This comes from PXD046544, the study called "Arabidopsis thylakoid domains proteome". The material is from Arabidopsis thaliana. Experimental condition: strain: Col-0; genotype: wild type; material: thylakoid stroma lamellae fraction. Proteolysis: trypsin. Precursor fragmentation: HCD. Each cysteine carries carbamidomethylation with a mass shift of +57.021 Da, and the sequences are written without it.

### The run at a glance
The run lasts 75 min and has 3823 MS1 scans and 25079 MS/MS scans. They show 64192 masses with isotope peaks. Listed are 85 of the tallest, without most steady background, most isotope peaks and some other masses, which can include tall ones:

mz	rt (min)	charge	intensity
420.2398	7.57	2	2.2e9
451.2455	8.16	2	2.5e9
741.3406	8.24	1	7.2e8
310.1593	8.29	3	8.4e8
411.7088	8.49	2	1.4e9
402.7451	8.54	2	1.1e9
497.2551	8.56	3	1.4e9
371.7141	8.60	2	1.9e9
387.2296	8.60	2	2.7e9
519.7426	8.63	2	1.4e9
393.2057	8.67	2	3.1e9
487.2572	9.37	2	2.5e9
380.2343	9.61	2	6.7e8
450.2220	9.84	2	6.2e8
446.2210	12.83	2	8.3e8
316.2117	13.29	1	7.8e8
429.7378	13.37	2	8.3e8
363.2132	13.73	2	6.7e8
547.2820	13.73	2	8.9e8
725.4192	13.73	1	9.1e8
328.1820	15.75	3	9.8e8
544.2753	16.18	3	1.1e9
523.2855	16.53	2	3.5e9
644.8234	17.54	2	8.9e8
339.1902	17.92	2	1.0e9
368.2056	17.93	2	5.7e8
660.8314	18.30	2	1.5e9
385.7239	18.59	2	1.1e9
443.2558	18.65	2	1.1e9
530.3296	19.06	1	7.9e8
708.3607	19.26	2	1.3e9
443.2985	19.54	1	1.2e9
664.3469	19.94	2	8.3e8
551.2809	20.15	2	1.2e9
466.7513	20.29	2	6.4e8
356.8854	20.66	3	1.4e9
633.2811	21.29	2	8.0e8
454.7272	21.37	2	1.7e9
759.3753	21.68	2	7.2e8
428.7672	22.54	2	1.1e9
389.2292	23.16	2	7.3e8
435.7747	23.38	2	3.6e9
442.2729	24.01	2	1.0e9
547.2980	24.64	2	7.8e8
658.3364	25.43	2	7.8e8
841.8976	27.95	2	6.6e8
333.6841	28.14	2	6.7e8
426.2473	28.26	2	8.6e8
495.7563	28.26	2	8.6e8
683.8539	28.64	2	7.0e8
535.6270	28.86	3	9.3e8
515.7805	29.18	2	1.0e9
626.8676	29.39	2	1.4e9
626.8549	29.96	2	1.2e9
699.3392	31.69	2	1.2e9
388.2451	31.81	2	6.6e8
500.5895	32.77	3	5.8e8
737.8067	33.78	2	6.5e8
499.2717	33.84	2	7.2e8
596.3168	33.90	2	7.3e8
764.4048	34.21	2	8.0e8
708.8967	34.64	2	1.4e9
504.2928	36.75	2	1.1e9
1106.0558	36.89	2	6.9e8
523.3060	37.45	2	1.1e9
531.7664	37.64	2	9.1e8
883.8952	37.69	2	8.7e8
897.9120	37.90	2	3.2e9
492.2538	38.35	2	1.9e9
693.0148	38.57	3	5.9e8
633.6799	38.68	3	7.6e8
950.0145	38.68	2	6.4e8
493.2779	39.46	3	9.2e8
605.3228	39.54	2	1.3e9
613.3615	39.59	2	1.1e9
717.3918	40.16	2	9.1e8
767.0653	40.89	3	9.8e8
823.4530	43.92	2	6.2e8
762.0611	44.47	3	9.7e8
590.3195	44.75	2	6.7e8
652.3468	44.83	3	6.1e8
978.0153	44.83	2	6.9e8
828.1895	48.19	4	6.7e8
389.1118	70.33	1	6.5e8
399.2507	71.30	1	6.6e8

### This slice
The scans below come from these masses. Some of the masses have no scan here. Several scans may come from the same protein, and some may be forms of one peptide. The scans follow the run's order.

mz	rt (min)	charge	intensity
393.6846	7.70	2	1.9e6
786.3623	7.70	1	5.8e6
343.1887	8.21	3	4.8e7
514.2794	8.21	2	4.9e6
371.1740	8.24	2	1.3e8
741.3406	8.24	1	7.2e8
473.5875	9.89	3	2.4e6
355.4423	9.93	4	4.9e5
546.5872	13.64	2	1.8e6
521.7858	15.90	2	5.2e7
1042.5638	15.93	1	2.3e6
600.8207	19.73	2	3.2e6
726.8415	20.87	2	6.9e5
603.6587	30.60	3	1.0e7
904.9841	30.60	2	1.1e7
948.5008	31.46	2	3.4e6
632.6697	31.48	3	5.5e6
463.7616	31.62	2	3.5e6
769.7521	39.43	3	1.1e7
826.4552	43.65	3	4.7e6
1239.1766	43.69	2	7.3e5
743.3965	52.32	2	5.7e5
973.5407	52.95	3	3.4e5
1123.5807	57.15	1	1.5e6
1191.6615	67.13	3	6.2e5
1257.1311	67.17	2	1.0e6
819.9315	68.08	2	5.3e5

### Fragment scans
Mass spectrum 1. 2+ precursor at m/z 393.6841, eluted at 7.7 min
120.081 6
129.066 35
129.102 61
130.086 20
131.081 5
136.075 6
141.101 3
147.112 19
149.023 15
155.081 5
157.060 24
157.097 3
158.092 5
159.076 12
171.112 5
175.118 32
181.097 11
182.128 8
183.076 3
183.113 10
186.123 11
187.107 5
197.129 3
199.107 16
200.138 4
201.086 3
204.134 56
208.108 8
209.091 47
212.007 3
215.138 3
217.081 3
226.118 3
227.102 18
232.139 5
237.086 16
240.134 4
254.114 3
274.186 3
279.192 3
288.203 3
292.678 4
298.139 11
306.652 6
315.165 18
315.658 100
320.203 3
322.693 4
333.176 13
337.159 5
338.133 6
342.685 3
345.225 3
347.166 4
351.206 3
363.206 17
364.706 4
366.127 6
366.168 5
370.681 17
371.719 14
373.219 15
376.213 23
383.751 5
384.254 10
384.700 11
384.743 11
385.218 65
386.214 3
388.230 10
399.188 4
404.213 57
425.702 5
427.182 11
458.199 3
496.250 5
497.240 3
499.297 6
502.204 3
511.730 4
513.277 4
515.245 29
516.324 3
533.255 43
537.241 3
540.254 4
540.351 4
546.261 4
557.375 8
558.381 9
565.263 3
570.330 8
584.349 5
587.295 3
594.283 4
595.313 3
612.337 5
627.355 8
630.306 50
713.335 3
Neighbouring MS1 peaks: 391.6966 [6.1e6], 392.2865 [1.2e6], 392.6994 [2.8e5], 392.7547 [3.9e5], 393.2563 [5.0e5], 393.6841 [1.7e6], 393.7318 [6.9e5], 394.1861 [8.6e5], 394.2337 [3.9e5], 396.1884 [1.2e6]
Assignment: [+27.9949]-QPEAEGK, 90%
Source protein: Small ribosomal subunit protein uS2c (rps2, A0A7G2FND8)
Matched peaks:
129.066: a1
129.102: y1-H2O
130.086: y1-NH3
147.112: y1
157.060: b1
183.076: int EA-H2O
186.123: y2-H2O
187.107: y2-NH3
199.107: int PE-CO
201.086: int EA
204.134: y2
209.091: int PE-H2O
226.118: a2
227.102: int PE
237.086: b2-NH3
254.114: b2
298.139: int PEA
306.652: y6-H2O^2
315.165: y3-H2O
315.658: y6^2
333.176: y3
366.127: b3-NH3
404.213: y4
427.182: int PEAE
515.245: y5-H2O
533.255: y5
630.306: y6

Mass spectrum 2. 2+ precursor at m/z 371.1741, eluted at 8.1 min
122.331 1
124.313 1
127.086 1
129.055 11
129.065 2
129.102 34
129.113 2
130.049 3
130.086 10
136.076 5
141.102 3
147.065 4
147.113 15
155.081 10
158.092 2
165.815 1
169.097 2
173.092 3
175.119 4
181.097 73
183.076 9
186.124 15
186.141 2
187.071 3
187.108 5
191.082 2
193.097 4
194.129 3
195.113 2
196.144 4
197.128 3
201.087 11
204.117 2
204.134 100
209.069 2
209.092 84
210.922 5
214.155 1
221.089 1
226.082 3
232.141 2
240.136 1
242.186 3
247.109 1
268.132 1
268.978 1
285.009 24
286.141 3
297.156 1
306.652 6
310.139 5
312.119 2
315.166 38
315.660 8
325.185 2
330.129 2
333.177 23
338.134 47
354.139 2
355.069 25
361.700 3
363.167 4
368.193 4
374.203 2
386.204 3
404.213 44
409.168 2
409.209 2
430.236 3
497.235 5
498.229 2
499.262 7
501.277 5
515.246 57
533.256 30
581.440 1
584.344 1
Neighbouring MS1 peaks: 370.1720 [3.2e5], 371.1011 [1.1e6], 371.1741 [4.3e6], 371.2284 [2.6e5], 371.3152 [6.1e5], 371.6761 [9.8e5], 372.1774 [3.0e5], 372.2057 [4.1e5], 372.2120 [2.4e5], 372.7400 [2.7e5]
Relative to scan 1, this peptide measures about 45.02 Da lighter. Recurring here: scan 1's y1, y2, y3, y4, y5 and y6^2. Moved by the same mass: that scan's b2 to 209.092.
Assignment: [-17.0265]-QPEAEGK, 99%
Source protein: Small ribosomal subunit protein uS2c (rps2, A0A7G2FND8)
Matched peaks:
129.102: y1-H2O
130.086: y1-NH3
147.113: y1
173.092: int EA-CO
181.097: a2
183.076: int EA-H2O
186.124: y2-H2O
187.071: int EG
187.108: y2-NH3
191.082: b2-H2O
201.087: int EA
204.134: y2
209.092: b2
306.652: y6-H2O^2
310.139: a3
312.119: int EAE-H2O
315.166: y3-H2O
315.660: y6^2
330.129: int EAE
333.177: y3
338.134: b3
386.204: y4-H2O
404.213: y4
409.168: b4
515.246: y5-H2O
533.256: y5

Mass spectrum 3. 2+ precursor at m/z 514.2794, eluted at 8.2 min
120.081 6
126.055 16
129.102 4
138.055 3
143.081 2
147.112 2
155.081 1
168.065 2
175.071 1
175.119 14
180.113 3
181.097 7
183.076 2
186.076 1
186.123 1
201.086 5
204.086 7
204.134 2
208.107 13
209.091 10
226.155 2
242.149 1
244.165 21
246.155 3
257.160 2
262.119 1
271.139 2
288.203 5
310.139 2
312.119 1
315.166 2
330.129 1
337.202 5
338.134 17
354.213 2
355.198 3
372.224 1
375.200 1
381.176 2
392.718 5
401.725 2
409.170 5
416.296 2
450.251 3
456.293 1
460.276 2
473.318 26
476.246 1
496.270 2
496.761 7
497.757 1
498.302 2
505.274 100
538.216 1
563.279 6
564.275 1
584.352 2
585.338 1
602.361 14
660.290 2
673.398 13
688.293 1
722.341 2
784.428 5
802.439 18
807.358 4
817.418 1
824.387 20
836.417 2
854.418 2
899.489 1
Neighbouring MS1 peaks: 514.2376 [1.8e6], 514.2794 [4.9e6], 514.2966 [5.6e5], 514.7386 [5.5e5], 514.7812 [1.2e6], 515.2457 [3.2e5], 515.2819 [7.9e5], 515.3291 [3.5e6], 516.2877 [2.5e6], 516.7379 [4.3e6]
Assignment: QPEAEGKIR, 99%
Source protein: Small ribosomal subunit protein uS2c (rps2, A0A7G2FND8)
Matched peaks:
175.119: y1
183.076: int EA-H2O
186.123: int GK
201.086: int EA
208.107: b2-H2O
209.091: b2-NH3
288.203: y2
312.119: int EAE-H2O
315.166: int EGK
330.129: int EAE
337.202: y6^2
338.134: b3-NH3
392.718: y7-H2O^2
401.725: y7^2
409.170: b4-NH3
416.296: y3
450.251: y8^2
456.293: y4-NH3
473.318: y4
505.274: p-H2O^2
538.216: b5-NH3
584.352: y5-H2O
585.338: y5-NH3
602.361: y5
673.398: y6
722.341: b7-H2O
784.428: y7-H2O
802.439: y7
836.417: b8-NH3
899.489: y8

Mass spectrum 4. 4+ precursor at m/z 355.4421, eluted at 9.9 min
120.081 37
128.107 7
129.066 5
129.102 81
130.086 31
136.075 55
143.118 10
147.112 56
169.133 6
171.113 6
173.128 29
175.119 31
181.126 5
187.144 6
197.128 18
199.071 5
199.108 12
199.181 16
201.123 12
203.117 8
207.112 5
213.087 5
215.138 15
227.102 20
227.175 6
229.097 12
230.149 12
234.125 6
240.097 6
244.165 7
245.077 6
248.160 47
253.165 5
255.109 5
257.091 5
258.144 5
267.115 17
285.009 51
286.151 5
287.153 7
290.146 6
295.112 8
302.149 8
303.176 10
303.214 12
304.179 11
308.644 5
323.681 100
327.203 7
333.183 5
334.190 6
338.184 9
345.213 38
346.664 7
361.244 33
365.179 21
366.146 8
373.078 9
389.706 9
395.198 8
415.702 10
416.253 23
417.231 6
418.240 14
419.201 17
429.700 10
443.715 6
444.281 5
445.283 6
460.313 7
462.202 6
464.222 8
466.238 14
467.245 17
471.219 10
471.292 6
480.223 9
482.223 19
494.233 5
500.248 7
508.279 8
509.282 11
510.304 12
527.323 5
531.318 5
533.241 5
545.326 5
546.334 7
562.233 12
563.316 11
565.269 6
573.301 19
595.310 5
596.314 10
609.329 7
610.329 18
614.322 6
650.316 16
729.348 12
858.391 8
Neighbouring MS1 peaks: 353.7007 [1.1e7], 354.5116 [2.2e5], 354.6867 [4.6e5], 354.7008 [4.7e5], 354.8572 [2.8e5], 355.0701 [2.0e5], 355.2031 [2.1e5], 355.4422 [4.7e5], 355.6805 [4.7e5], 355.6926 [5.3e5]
Assignment: KREEADETVITK, 99%
Source protein: Alpha/beta-Hydrolases superfamily protein (C7A10.830, O23227)
Matched peaks:
129.102: y1-H2O
130.086: y1-NH3
147.112: y1
181.126: y3^2
230.149: y2-H2O
248.160: y2
361.244: y3
365.179: b6^2
429.700: b7^2
460.313: y4
471.219: b8-H2O^2
480.223: b8^2
596.314: b5-H2O
614.322: b5
729.348: b6
858.391: b7

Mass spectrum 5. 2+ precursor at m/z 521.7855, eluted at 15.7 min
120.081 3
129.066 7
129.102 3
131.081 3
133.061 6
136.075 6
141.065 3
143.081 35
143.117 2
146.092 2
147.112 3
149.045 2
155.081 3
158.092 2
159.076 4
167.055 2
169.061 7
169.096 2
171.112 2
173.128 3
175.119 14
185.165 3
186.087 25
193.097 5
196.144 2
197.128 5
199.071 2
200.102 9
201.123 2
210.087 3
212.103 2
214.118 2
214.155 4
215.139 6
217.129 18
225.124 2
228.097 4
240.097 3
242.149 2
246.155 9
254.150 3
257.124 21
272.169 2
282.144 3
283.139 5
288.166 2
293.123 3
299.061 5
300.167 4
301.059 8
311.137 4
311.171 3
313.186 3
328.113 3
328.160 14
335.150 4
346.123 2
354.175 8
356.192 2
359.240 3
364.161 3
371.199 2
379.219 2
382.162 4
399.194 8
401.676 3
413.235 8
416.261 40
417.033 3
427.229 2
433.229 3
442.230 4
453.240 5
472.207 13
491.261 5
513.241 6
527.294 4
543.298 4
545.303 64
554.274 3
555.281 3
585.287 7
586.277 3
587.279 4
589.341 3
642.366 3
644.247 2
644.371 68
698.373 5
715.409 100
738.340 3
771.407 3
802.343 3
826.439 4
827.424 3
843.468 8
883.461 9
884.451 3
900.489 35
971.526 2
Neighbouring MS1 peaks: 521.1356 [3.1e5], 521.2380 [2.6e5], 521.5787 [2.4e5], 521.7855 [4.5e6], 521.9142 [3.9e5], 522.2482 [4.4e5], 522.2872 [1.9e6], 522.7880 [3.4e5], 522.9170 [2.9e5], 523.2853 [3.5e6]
Assignment: AAGQAVEGIAR, 99%
Source protein: Small ribosomal subunit protein uS2c (rps2, A0A7G2FND8)
Matched peaks:
129.066: int AG
143.081: b2
143.117: int AV-CO
158.092: y1-NH3
171.112: int AV
175.119: y1
186.087: int GQ
200.102: b3
242.149: int GIA
246.155: y2
257.124: int AGQ
300.167: a4
311.137: b4-NH3
328.160: b4
356.192: int GQAV
359.240: y3
399.194: b5
413.235: y8-H2O^2
416.261: y4
442.230: y9-NH3^2
527.294: y5-H2O
545.303: y5
644.371: y6
715.409: y7
826.439: y8-NH3
843.468: y8
883.461: y9-NH3
900.489: y9
971.526: y10

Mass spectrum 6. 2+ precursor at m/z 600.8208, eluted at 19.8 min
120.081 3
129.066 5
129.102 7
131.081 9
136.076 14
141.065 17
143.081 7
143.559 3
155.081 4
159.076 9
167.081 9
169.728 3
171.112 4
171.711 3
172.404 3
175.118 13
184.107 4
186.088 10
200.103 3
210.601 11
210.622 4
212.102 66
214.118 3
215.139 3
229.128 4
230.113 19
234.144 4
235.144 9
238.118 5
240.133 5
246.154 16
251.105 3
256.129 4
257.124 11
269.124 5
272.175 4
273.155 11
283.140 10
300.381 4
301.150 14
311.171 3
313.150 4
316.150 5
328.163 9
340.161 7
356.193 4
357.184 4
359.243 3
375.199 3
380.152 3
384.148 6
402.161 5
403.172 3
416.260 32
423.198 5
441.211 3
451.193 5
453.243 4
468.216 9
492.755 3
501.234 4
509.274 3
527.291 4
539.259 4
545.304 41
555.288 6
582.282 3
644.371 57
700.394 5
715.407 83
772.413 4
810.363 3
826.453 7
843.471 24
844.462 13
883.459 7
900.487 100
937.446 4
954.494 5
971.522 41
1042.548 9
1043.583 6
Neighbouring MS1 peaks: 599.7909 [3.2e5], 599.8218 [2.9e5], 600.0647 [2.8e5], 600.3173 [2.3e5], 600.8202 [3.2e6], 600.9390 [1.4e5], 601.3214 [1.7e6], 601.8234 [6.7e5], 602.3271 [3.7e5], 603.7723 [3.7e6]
Against scan 5, this peptide measures about 158.07 Da heavier. The peaks in common include scan 5's y3, y4, y5, y6, y7, y8, y9 and y10. Moved by the same mass: scan 5's b2 to 301.150 (b4 here).
Assignment: GTAAGQAVEGIAR, 99%
Source protein: Small ribosomal subunit protein uS2c (rps2, A0A7G2FND8)
Matched peaks:
129.066: int AG
131.081: a2
141.065: b2-H2O
143.081: int AA
159.076: b2
171.112: int AV
175.118: y1
186.088: int GQ
200.103: int QA
212.102: b3-H2O
229.128: y2-NH3
230.113: b3
246.154: y2
257.124: int AGQ
273.155: a4
283.140: b4-H2O
301.150: b4
328.163: int AAGQ
340.161: b5-H2O
356.193: int GQAV
359.243: y3
416.260: y4
468.216: b6-H2O
527.291: y5-H2O
539.259: b7-H2O
545.304: y5
644.371: y6
715.407: y7
843.471: y8
883.459: y9-NH3
900.487: y9
954.494: y10-NH3
971.522: y10
1042.548: y11

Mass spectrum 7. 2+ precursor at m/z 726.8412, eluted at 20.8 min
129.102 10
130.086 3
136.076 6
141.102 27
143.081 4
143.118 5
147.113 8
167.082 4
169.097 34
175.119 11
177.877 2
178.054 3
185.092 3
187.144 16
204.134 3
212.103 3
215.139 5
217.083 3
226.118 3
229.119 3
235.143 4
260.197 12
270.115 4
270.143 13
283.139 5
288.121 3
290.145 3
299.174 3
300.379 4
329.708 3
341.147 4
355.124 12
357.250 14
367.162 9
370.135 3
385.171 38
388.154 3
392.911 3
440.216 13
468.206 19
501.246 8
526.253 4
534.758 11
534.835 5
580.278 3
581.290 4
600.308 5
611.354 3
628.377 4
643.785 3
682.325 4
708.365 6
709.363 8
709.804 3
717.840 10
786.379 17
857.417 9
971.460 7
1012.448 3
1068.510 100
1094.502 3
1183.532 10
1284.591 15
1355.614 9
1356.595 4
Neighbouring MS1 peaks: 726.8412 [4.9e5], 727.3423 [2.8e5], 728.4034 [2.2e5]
Assignment: PATDPNAGEVYYR, 99%
Source protein: Alpha/beta-Hydrolases superfamily protein (C7A10.830, O23227)
Matched peaks:
136.076: immonium Y
141.102: a2
169.097: b2
175.119: y1
212.103: int PN
217.083: int TD
229.119: int EV
270.143: b3
283.139: int PNA
288.121: int ATD
367.162: b4-H2O
385.171: b4
501.246: y3
526.253: y9-NH3^2
534.758: y9^2
600.308: y4
717.840: p-H2O^2
786.379: y6
857.417: y7
971.460: y8
1068.510: y9
1183.532: y10
1284.591: y11
1355.614: y12

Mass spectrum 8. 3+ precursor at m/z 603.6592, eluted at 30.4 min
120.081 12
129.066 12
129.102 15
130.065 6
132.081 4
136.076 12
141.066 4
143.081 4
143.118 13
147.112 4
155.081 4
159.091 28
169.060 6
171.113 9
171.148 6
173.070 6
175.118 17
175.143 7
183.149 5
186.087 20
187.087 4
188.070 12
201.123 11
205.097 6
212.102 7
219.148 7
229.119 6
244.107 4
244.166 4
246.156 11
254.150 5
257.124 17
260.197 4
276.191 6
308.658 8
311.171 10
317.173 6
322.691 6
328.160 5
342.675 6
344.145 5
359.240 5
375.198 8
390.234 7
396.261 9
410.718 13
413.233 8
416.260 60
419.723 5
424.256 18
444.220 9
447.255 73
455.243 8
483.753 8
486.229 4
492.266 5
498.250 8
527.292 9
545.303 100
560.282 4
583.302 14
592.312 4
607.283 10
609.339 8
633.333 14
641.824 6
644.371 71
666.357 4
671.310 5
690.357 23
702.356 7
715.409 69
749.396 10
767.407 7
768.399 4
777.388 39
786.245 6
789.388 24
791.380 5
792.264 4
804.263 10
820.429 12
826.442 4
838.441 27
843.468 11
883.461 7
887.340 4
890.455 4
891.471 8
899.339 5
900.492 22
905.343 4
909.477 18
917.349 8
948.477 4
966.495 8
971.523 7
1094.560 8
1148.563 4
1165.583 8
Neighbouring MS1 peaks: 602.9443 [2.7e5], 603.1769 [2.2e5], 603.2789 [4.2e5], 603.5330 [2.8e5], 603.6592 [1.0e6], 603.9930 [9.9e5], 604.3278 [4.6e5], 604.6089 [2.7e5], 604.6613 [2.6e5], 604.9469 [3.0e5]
Against scan 6, this peptide measures about 608.33 Da heavier. Shared peaks include that scan's y3, y4, y5, y6, y7, y8, y9 and y10. Shifted by that mass: scan 6's b2 to 767.407 (b9 here), b3 to 838.441 (b10 here), b4 to 909.477 (b11 here).
Assignment: IGPGVGQGTAAGQAVEGIAR, 99%
Source protein: Small ribosomal subunit protein uS2c (rps2, A0A7G2FND8)
Matched peaks:
129.066: int AG
143.081: int AA
143.118: a2
155.081: int GP
171.113: b2
175.118: y1
186.087: int GQ
201.123: int VE-CO
212.102: int GPG
229.119: int VE
246.156: y2
254.150: int PGV
257.124: int AGQ
311.171: int GPGV
322.691: y6^2
328.160: int AAGQ
359.240: y3
396.261: a5
413.233: y8-H2O^2
416.260: y4
424.256: b5
527.292: y5-H2O
545.303: y5
592.312: b7-NH3
609.339: b7
644.371: y6
666.357: b8
715.409: y7
749.396: b9-H2O
767.407: b9
820.429: b10-H2O
826.442: y8-NH3
838.441: b10
843.468: y8
883.461: y9-NH3
891.471: b11-H2O
900.492: y9
909.477: b11
948.477: b12-H2O
966.495: b12
971.523: y10
1094.560: b13
1148.563: b14-NH3
1165.583: b14

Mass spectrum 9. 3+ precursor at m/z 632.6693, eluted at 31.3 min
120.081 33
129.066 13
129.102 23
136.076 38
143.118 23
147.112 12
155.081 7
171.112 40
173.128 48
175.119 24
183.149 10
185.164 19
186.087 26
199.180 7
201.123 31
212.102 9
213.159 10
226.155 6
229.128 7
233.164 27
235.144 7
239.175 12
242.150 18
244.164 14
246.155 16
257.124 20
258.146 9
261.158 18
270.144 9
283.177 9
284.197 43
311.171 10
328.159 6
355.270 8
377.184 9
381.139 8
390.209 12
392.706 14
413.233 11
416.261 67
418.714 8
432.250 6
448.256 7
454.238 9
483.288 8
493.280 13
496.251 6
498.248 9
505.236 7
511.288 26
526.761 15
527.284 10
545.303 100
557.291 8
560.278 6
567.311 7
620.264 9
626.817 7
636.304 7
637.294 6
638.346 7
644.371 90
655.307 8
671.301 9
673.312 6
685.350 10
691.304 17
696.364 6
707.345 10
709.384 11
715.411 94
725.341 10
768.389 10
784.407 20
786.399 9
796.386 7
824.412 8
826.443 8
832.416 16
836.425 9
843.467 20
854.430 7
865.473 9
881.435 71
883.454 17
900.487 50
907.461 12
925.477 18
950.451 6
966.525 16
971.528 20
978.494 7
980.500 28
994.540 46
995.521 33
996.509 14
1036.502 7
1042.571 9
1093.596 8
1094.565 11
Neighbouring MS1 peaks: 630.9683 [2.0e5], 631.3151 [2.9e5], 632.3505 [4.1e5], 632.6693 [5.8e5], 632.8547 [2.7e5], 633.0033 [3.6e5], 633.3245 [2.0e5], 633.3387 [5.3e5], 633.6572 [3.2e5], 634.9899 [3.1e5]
Compared with scan 8, this peptide measures about 87.03 Da heavier. Recurring here: scan 8's y2, y4, y5, y6, y7, y8, y9 and y10. Shifted by that mass: scan 8's b2 to 258.146 (b3 here), b5 to 511.288 (b6 here), b7 to 696.364 (b8 here), b9 to 854.430 (b10 here), b10 to 925.477 (b11 here).
Assignment: SIGPGVGQGTAAGQAVEGIAR, 99%
Source protein: Small ribosomal subunit protein uS2c (rps2, A0A7G2FND8)
Matched peaks:
129.066: int AG
143.118: int IG-CO
155.081: int GP
171.112: int IG
173.128: a2
175.119: y1
186.087: int GQ
201.123: b2
212.102: int GPG
229.128: y2-NH3
242.150: int GIA
246.155: y2
257.124: int AGQ
258.146: b3
311.171: int GPGV
328.159: int AAGQ
413.233: y8-H2O^2
416.261: y4
483.288: a6
493.280: b6-H2O
496.251: int PGVGQG
511.288: b6
545.303: y5
644.371: y6
696.364: b8
715.411: y7
826.443: y8-NH3
836.425: b10-H2O
843.467: y8
854.430: b10
883.454: y9-NH3
900.487: y9
907.461: b11-H2O
925.477: b11
971.528: y10
978.494: b12-H2O
996.509: b12
1036.502: b13-NH3
1042.571: y11

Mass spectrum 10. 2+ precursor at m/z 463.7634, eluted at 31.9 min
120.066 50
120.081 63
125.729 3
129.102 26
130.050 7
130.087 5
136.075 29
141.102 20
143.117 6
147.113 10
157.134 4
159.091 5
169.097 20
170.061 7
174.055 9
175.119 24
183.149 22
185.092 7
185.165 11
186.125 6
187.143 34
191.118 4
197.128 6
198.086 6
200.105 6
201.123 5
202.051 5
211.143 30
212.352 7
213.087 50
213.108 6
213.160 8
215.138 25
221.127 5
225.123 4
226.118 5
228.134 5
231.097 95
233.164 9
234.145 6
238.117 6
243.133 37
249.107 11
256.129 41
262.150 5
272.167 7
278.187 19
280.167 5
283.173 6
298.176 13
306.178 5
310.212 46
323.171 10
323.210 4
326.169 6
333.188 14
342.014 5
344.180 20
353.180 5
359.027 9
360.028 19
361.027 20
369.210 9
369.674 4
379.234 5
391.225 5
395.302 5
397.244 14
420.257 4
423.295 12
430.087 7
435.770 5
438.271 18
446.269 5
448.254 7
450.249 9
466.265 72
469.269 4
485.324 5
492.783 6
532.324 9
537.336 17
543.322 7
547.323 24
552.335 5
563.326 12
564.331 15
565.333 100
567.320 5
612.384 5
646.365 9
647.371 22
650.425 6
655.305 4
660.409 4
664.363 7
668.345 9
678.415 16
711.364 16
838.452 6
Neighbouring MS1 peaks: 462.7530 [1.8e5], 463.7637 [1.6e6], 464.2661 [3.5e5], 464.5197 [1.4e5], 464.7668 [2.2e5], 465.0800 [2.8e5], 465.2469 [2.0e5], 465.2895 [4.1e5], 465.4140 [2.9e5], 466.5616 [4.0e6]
Assignment: PASPIVLET, 99%
Source protein: Alpha/beta-Hydrolases superfamily protein (C7A10.830, O23227)
Matched peaks:
120.066: y1
141.102: a2
169.097: b2
228.134: a3
231.097: y2-H2O
238.117: b3-H2O
249.107: y2
256.129: b3
280.167: int SPI-H2O
298.176: int SPI
310.212: int PIV
344.180: y3-H2O
353.180: b4
369.210: int ASPI
397.244: int SPIV
423.295: int PIVL
438.271: a5
448.254: b5-H2O
466.265: b5
537.336: a6
547.323: b6-H2O
552.335: int PIVLE
565.333: b6
650.425: a7
660.409: b7-H2O
678.415: b7

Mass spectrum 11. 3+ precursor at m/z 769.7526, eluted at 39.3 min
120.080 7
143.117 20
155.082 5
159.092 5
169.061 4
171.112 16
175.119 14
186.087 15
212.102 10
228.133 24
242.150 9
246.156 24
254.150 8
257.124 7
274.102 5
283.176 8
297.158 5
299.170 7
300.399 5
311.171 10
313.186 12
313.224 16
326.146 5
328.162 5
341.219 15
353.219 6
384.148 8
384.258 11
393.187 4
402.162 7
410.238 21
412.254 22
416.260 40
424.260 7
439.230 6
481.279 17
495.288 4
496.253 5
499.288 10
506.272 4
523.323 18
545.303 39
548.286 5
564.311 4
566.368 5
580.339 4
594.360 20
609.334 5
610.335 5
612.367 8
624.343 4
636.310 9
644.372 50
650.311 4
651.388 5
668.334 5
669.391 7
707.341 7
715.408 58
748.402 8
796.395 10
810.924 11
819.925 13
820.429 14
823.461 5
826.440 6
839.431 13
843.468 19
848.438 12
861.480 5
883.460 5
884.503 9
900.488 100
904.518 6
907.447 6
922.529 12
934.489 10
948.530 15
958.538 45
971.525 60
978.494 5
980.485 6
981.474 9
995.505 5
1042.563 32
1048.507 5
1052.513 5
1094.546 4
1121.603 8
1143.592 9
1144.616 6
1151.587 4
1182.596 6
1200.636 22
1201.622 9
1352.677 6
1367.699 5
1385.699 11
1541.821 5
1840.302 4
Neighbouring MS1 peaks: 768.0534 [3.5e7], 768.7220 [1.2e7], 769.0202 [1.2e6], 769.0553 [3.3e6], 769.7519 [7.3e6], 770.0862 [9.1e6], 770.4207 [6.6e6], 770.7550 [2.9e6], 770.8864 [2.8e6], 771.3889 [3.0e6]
Compared with scan 9, the neutral mass is about 411.25 Da heavier. The peaks in common include scan 9's y4, y5, y6, y7, y8, y9, y10 and y11. Shifted by that mass: that scan's b2 to 612.367 (b7 here), b3 to 669.391 (b8 here), b6 to 922.529 (b11 here).
Assignment: AVGLASIGPGVGQGTAAGQAVEGIAR, 99%
Source protein: Small ribosomal subunit protein uS2c (rps2, A0A7G2FND8)
Matched peaks:
143.117: a2
155.082: int GP
171.112: b2
175.119: y1
186.087: int GQ
212.102: int GPG
228.133: b3
242.150: int GLA
246.156: y2
254.150: int PGV
257.124: int AGQ
299.170: int QAV
311.171: int GPGV
313.224: a4
328.162: int AAGQ
341.219: b4
384.258: a5
412.254: b5
416.260: y4
439.230: int PGVGQ
481.279: b6-H2O
496.253: int PGVGQG
499.288: b6
545.303: y5
594.360: b7-H2O
612.367: b7
644.372: y6
651.388: b8-H2O
669.391: b8
715.408: y7
810.924: y18-H2O^2
819.925: y18^2
820.429: y18^2 M+1
823.461: b10
826.440: y8-NH3
839.431: y19-H2O^2
843.468: y8
848.438: y19^2
883.460: y9-NH3
900.488: y9
904.518: b11-H2O
922.529: b11
971.525: y10
1042.563: y11
1200.636: y13
1367.699: y15-H2O
1385.699: y15

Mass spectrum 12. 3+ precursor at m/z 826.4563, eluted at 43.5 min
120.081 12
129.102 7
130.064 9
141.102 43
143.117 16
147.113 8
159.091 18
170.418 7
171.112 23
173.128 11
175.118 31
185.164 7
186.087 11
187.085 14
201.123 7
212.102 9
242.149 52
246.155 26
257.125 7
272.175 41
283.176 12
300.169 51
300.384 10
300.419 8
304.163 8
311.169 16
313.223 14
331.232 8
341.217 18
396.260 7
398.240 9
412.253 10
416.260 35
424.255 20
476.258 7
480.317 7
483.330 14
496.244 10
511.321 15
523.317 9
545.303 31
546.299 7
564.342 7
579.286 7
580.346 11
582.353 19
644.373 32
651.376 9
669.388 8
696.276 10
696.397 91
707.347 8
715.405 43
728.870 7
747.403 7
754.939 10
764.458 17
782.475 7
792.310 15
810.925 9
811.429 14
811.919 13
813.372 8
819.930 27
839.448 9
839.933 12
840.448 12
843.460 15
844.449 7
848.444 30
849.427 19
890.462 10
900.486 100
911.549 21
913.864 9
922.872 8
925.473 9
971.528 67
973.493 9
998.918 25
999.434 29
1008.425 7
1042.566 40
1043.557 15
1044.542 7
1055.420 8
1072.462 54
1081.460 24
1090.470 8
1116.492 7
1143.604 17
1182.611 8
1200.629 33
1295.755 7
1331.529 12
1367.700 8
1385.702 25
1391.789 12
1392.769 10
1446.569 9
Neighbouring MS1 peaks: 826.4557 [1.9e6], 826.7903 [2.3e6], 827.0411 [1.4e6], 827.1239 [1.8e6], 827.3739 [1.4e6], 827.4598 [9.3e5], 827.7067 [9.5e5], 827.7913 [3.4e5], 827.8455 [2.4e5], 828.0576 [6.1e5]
Relative to scan 11, this peptide measures about 170.11 Da heavier. Recurring here: scan 11's y8, y9, y10, y11, y13, y15, y18^2 and y19^2. Moved by the same mass: that scan's b2 to 341.217 (b4 here), b3 to 398.240 (b5 here), b4 to 511.321 (b6 here), b5 to 582.353 (b7 here), b6 to 669.388 (b8 here).
Assignment: GLAVGLASIGPGVGQGTAAGQAVEGIAR, 99%
Source protein: Small ribosomal subunit protein uS2c (rps2, A0A7G2FND8)
Matched peaks:
143.117: a2
171.112: b2
173.128: int SI-CO
175.118: y1
186.087: int GQ
201.123: int SI
212.102: int GPG
242.149: b3
246.155: y2
257.125: int AGQ
311.169: int GPGV
313.223: a4
341.217: b4
398.240: b5
416.260: y4
483.330: a6
511.321: b6
545.303: y5
564.342: b7-H2O
582.353: b7
644.373: y6
651.376: b8-H2O
669.388: b8
715.405: y7
764.458: b9-H2O
782.475: b9
810.925: y18-H2O^2
811.429: y18-H2O^2 M+1
819.930: y18^2
839.933: y19-NH3^2
843.460: y8
848.444: y19^2
900.486: y9
971.528: y10
1042.566: y11
1143.604: y12
1182.611: y13-H2O
1200.629: y13
1367.700: y15-H2O
1385.702: y15

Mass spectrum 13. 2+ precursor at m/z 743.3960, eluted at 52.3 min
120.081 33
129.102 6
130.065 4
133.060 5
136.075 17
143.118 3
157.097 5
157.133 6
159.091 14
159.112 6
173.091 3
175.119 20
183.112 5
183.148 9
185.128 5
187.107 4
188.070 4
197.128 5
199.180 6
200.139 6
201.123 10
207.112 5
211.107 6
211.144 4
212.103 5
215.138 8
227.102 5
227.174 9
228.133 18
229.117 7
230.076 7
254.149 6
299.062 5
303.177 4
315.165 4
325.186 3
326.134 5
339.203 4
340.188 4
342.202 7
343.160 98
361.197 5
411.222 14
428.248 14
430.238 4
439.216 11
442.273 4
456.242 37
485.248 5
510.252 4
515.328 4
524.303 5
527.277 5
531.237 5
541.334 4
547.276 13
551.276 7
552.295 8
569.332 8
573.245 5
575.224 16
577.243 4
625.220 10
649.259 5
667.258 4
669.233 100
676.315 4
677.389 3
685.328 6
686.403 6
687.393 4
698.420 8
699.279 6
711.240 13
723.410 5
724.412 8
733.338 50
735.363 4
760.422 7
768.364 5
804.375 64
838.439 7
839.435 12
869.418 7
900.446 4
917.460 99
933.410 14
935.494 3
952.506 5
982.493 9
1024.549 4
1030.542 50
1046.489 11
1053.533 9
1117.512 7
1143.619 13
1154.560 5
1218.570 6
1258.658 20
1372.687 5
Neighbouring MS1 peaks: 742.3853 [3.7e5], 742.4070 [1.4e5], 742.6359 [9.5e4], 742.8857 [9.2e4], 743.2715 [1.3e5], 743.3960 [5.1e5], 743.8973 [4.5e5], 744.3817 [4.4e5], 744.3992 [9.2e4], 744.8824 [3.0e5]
Assignment: INDLILAGEWWR, 99%
Source protein: RHOMBOID-like protein 9, chloroplastic (RBL9, Q9FFX0)
Matched peaks:
157.133: int LA-CO
159.091: immonium W
175.119: y1
185.128: int LA
199.180: int LI-CO
200.139: a2
201.123: int DL-CO
211.107: b2-NH3
227.174: int LI
228.133: b2
229.117: int DL
230.076: int ND
315.165: a3
326.134: b3-NH3
342.202: int DLI
343.160: b3
361.197: y2
428.248: a4
439.216: b4-NH3
456.242: b4
541.334: a5
547.276: y3
552.295: b5-NH3
569.332: b5
676.315: y4
733.338: y5
804.375: y6
917.460: y7
1030.542: y8
1143.619: y9
1258.658: y10
1372.687: y11

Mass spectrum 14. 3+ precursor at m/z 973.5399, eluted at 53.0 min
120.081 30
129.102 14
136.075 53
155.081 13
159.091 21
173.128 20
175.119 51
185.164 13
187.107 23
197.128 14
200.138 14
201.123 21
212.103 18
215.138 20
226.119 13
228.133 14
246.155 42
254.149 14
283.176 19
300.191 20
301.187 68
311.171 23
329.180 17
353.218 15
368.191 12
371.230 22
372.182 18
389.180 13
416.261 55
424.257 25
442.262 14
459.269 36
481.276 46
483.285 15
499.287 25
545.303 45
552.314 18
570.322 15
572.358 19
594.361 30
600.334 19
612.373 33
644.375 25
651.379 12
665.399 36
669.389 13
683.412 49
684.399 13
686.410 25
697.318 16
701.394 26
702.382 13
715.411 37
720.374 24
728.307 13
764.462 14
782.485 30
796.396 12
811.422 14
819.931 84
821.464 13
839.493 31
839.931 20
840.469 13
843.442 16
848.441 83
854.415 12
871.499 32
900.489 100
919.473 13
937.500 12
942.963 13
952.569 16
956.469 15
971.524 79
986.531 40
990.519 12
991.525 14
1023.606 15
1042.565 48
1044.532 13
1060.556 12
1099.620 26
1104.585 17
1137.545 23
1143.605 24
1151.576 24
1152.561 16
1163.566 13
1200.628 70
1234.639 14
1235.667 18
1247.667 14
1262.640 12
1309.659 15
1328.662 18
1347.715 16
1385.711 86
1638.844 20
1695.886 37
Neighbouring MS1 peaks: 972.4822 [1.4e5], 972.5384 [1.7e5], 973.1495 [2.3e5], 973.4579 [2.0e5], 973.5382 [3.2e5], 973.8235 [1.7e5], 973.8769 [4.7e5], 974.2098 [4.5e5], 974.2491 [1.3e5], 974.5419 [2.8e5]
Relative to scan 12, the neutral mass is about 441.25 Da heavier. Recurring here: that scan's y9, y10, y11, y12, y13, y15, y18^2 and y19^2. Moved by the same mass: scan 12's b2 to 612.373 (b7 here), b3 to 683.412 (b8 here), b4 to 782.485 (b9 here), b5 to 839.493 (b10 here), b6 to 952.569 (b11 here).
Assignment: SVIAAGLAVGLASIGPGVGQGTAAGQAVEGIAR, 99%
Source protein: Small ribosomal subunit protein uS2c (rps2, A0A7G2FND8)
Matched peaks:
155.081: int GP
173.128: int SI-CO
175.119: y1
187.107: b2
201.123: int SI
212.103: int GPG
228.133: int AVG
246.155: y2
254.149: int PGV
300.191: b3
311.171: int GPGV
329.180: int GLAS
353.218: b4-H2O
371.230: b4
416.261: y4
424.257: b5-H2O
442.262: b5
481.276: b6-H2O
499.287: b6
545.303: y5
594.361: b7-H2O
612.373: b7
644.375: y6
665.399: b8-H2O
683.412: b8
715.411: y7
764.462: b9-H2O
782.485: b9
811.422: y18-NH3^2
819.931: y18^2
839.493: b10
839.931: y19-NH3^2
848.441: y19^2
900.489: y9
952.569: b11
971.524: y10
1023.606: b12
1042.565: y11
1060.556: y24-NH3^2
1143.605: y12
1200.628: y13
1385.711: y15
1638.844: y18
1695.886: y19

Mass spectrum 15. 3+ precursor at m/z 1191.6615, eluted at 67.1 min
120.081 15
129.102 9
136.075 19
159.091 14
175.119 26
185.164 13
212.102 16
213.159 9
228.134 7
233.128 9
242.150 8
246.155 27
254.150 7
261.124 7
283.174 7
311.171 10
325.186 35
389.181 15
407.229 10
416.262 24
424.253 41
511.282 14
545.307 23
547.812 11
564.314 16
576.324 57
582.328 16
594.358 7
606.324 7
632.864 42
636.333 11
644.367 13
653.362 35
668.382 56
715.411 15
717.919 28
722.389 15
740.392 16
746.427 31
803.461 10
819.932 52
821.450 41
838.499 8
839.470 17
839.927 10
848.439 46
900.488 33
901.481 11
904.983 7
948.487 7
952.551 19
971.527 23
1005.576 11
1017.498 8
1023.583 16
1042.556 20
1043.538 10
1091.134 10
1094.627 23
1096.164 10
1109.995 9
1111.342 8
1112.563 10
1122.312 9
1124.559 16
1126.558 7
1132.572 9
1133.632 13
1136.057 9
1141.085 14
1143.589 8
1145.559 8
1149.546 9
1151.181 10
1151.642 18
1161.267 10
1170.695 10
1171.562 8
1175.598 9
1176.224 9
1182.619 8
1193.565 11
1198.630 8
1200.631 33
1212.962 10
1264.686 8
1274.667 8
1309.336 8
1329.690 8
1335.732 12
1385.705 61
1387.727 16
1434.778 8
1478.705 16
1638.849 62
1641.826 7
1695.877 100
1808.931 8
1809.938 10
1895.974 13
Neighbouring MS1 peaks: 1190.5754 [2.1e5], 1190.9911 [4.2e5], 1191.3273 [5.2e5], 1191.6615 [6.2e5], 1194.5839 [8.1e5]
Assignment: NPLVSAASVIAAGLAVGLASIGPGVGQGTAAGQAVEGIAR as its M+2 isotope, 99%
Source protein: Small ribosomal subunit protein uS2c (rps2, A0A7G2FND8)
Matched peaks:
175.119: y1
185.164: int LV-CO
212.102: b2
213.159: int LV
228.134: int AVG
242.150: int AGL
246.155: y2
254.150: int PGV
311.171: int GPGV
325.186: b3
407.229: b4-NH3
416.262: y4
424.253: b4
511.282: b5
545.307: y5
564.314: b6-H2O
582.328: b6
636.333: b7-NH3
644.367: y6
653.362: b7
715.411: y7
722.389: b8-H2O
740.392: b8
819.932: y18^2
821.450: b9-H2O
839.470: b9
839.927: y19-NH3^2
848.439: y19^2
900.488: y9
904.983: y20^2
948.487: y21^2
952.551: b10
971.527: y10
1005.576: b11-H2O
1023.583: b11
1042.556: y11
1094.627: b12
1133.632: b13-H2O
1151.642: b13
1182.619: y13-H2O
1200.631: y13
1385.705: y15
1638.849: y18
1695.877: y19
1808.931: y20
1809.938: y20 M+1
1895.974: y21

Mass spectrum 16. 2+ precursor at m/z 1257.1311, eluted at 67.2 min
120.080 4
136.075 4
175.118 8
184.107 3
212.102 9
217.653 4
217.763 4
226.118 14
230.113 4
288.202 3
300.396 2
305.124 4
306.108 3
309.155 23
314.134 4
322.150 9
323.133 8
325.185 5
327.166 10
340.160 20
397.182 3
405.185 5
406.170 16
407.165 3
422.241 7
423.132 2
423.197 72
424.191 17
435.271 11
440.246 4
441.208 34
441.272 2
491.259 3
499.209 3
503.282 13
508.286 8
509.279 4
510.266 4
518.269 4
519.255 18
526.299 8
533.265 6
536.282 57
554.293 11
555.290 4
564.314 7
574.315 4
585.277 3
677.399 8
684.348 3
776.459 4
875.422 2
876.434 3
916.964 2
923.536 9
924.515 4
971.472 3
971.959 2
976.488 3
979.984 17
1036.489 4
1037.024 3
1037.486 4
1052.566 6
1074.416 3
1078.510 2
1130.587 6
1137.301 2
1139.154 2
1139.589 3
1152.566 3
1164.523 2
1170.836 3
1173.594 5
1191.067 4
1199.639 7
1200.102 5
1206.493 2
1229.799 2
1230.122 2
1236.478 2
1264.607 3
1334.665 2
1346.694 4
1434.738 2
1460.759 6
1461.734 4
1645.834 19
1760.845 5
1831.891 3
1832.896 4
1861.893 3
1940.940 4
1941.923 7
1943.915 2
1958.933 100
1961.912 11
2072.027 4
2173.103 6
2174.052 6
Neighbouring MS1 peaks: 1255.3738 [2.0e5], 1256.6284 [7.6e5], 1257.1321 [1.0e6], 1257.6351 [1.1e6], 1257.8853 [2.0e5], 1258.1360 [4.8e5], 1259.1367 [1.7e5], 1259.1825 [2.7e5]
Assignment: NPQTIPTDGQNFFEFVLEFIR as its M+1 isotope, 99%
Source protein: Small ribosomal subunit protein uS2c (rps2, A0A7G2FND8)
Matched peaks:
120.080: immonium F
175.118: y1
184.107: a2
212.102: b2
226.118: int PQ
230.113: int QT
288.202: y2
309.155: int PQT-H2O
314.134: int PTD
322.150: b3-H2O
323.133: b3-NH3
327.166: int PQT
340.160: b3
423.197: b4-H2O
424.191: b4-NH3
435.271: y3
440.246: int PQTI
441.208: b4
499.209: int PTDGQ
503.282: int LEFI
526.299: a5
536.282: b5-H2O
554.293: b5
564.314: y4
677.399: y5
776.459: y6
923.536: y7
971.472: y16-NH3^2
979.984: y16^2
1052.566: y8
1199.639: y9
1346.694: y10
1460.759: y11
1645.834: y13
1760.845: y14
1861.893: y15
1940.940: y16-H2O
1941.923: y16-NH3
1958.933: y16
2072.027: y17
2173.103: y18

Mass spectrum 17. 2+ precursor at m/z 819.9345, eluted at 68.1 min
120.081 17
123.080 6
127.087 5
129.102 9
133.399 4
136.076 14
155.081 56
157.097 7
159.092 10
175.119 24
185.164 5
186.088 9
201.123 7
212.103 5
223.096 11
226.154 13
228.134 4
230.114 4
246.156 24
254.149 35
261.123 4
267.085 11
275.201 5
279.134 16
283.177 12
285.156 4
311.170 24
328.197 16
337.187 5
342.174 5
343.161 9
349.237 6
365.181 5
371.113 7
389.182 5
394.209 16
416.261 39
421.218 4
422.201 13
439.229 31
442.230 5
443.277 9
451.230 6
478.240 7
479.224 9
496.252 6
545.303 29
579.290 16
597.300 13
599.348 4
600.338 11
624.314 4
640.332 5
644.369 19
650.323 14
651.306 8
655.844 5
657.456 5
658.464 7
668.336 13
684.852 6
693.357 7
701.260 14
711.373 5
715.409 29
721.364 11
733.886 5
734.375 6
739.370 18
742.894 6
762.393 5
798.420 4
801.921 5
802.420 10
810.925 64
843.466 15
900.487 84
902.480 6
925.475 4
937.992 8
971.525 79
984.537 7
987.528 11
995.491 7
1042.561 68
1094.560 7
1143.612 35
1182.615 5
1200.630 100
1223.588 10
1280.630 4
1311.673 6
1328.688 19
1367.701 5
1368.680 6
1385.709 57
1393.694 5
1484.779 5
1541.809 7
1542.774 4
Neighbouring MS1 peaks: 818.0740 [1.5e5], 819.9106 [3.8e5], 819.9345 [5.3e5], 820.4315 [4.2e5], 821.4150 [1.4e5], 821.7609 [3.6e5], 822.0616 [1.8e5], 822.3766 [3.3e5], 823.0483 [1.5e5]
Against scan 8, the neutral mass is about 170.10 Da lighter. Recurring here: that scan's y2, y4, y5, y6, y7, y8, y9 and y10. Moved by the same mass: that scan's b5 to 254.149 (b3 here), b7 to 439.229 (b5 here), b8 to 496.252 (b6 here), b9 to 597.300 (b7 here), b10 to 668.336 (b8 here).
Assignment: PGVGQGTAAGQAVEGIAR, 99%
Source protein: Small ribosomal subunit protein uS2c (rps2, A0A7G2FND8)
Matched peaks:
127.087: a2
129.102: int GV-CO
155.081: b2
157.097: int GV
175.119: y1
186.088: int GQ
212.103: int GTA-H2O
226.154: a3
230.114: int GTA
246.156: y2
254.149: b3
283.177: a4
285.156: int VGQ
311.170: b4
342.174: int GVGQ
416.261: y4
421.218: b5-H2O
422.201: b5-NH3
439.229: b5
442.230: y9-NH3^2
478.240: b6-H2O
479.224: b6-NH3
496.252: b6
545.303: y5
579.290: b7-H2O
597.300: b7
644.369: y6
650.323: b8-H2O
651.306: b8-NH3
655.844: y14-H2O^2
668.336: b8
684.852: y15-NH3^2
693.357: y15^2
711.373: a9
715.409: y7
721.364: b9-H2O
733.886: y16-H2O^2
734.375: y16-NH3^2
739.370: b9
742.894: y16^2
762.393: y17-H2O^2
810.925: p-H2O^2
843.466: y8
900.487: y9
971.525: y10
995.491: b12
1042.561: y11
1094.560: b13
1143.612: y12
1182.615: y13-H2O
1200.630: y13
1223.588: b14
1280.630: b15
1311.673: y14-NH3
1328.688: y14
1367.701: y15-H2O
1368.680: y15-NH3
1385.709: y15
1393.694: b16
1484.779: y16
1541.809: y17

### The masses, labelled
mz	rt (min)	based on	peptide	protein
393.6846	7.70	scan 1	[+27.9949]-QPEAEGK	rps2
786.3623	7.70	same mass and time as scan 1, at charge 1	[+27.9949]-QPEAEGK	rps2
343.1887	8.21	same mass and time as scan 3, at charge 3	QPEAEGKIR	rps2
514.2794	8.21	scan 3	QPEAEGKIR	rps2
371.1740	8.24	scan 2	[-17.0265]-QPEAEGK	rps2
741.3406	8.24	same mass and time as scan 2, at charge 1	[-17.0265]-QPEAEGK	rps2
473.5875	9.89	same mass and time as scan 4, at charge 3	KREEADETVITK	C7A10.830
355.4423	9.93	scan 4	KREEADETVITK	C7A10.830
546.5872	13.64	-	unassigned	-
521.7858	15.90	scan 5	AAGQAVEGIAR	rps2
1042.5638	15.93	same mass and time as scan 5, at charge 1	AAGQAVEGIAR	rps2
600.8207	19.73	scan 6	GTAAGQAVEGIAR	rps2
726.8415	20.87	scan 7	PATDPNAGEVYYR	C7A10.830
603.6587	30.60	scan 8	IGPGVGQGTAAGQAVEGIAR	rps2
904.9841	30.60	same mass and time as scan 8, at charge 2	IGPGVGQGTAAGQAVEGIAR	rps2
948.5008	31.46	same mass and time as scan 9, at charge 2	SIGPGVGQGTAAGQAVEGIAR	rps2
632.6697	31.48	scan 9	SIGPGVGQGTAAGQAVEGIAR	rps2
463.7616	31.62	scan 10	PASPIVLET	C7A10.830
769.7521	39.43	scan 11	AVGLASIGPGVGQGTAAGQAVEGIAR	rps2
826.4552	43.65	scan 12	GLAVGLASIGPGVGQGTAAGQAVEGIAR	rps2
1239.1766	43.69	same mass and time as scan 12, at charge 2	GLAVGLASIGPGVGQGTAAGQAVEGIAR	rps2
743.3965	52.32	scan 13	INDLILAGEWWR	RBL9
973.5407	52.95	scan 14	SVIAAGLAVGLASIGPGVGQGTAAGQAVEGIAR	rps2
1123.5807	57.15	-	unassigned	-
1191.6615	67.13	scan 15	NPLVSAASVIAAGLAVGLASIGPGVGQGTAAGQAVEGIAR as its M+2 isotope	rps2
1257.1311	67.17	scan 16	NPQTIPTDGQNFFEFVLEFIR as its M+1 isotope	rps2
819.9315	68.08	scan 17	PGVGQGTAAGQAVEGIAR	rps2

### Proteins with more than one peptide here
- Scans 1, 2, 3, 5, 6, 8, 9, 11, 12, 14, 15, 16 and 17: 12 peptides of Small ribosomal subunit protein uS2c (rps2, A0A7G2FND8). These scans cover residues 234-254 and 260-308 of its 319 residues.
- Scans 4, 7 and 10: 3 peptides of Alpha/beta-Hydrolases superfamily protein (C7A10.830, O23227). These scans cover residues 208-219, 272-284 and 370-378 of its 378 residues.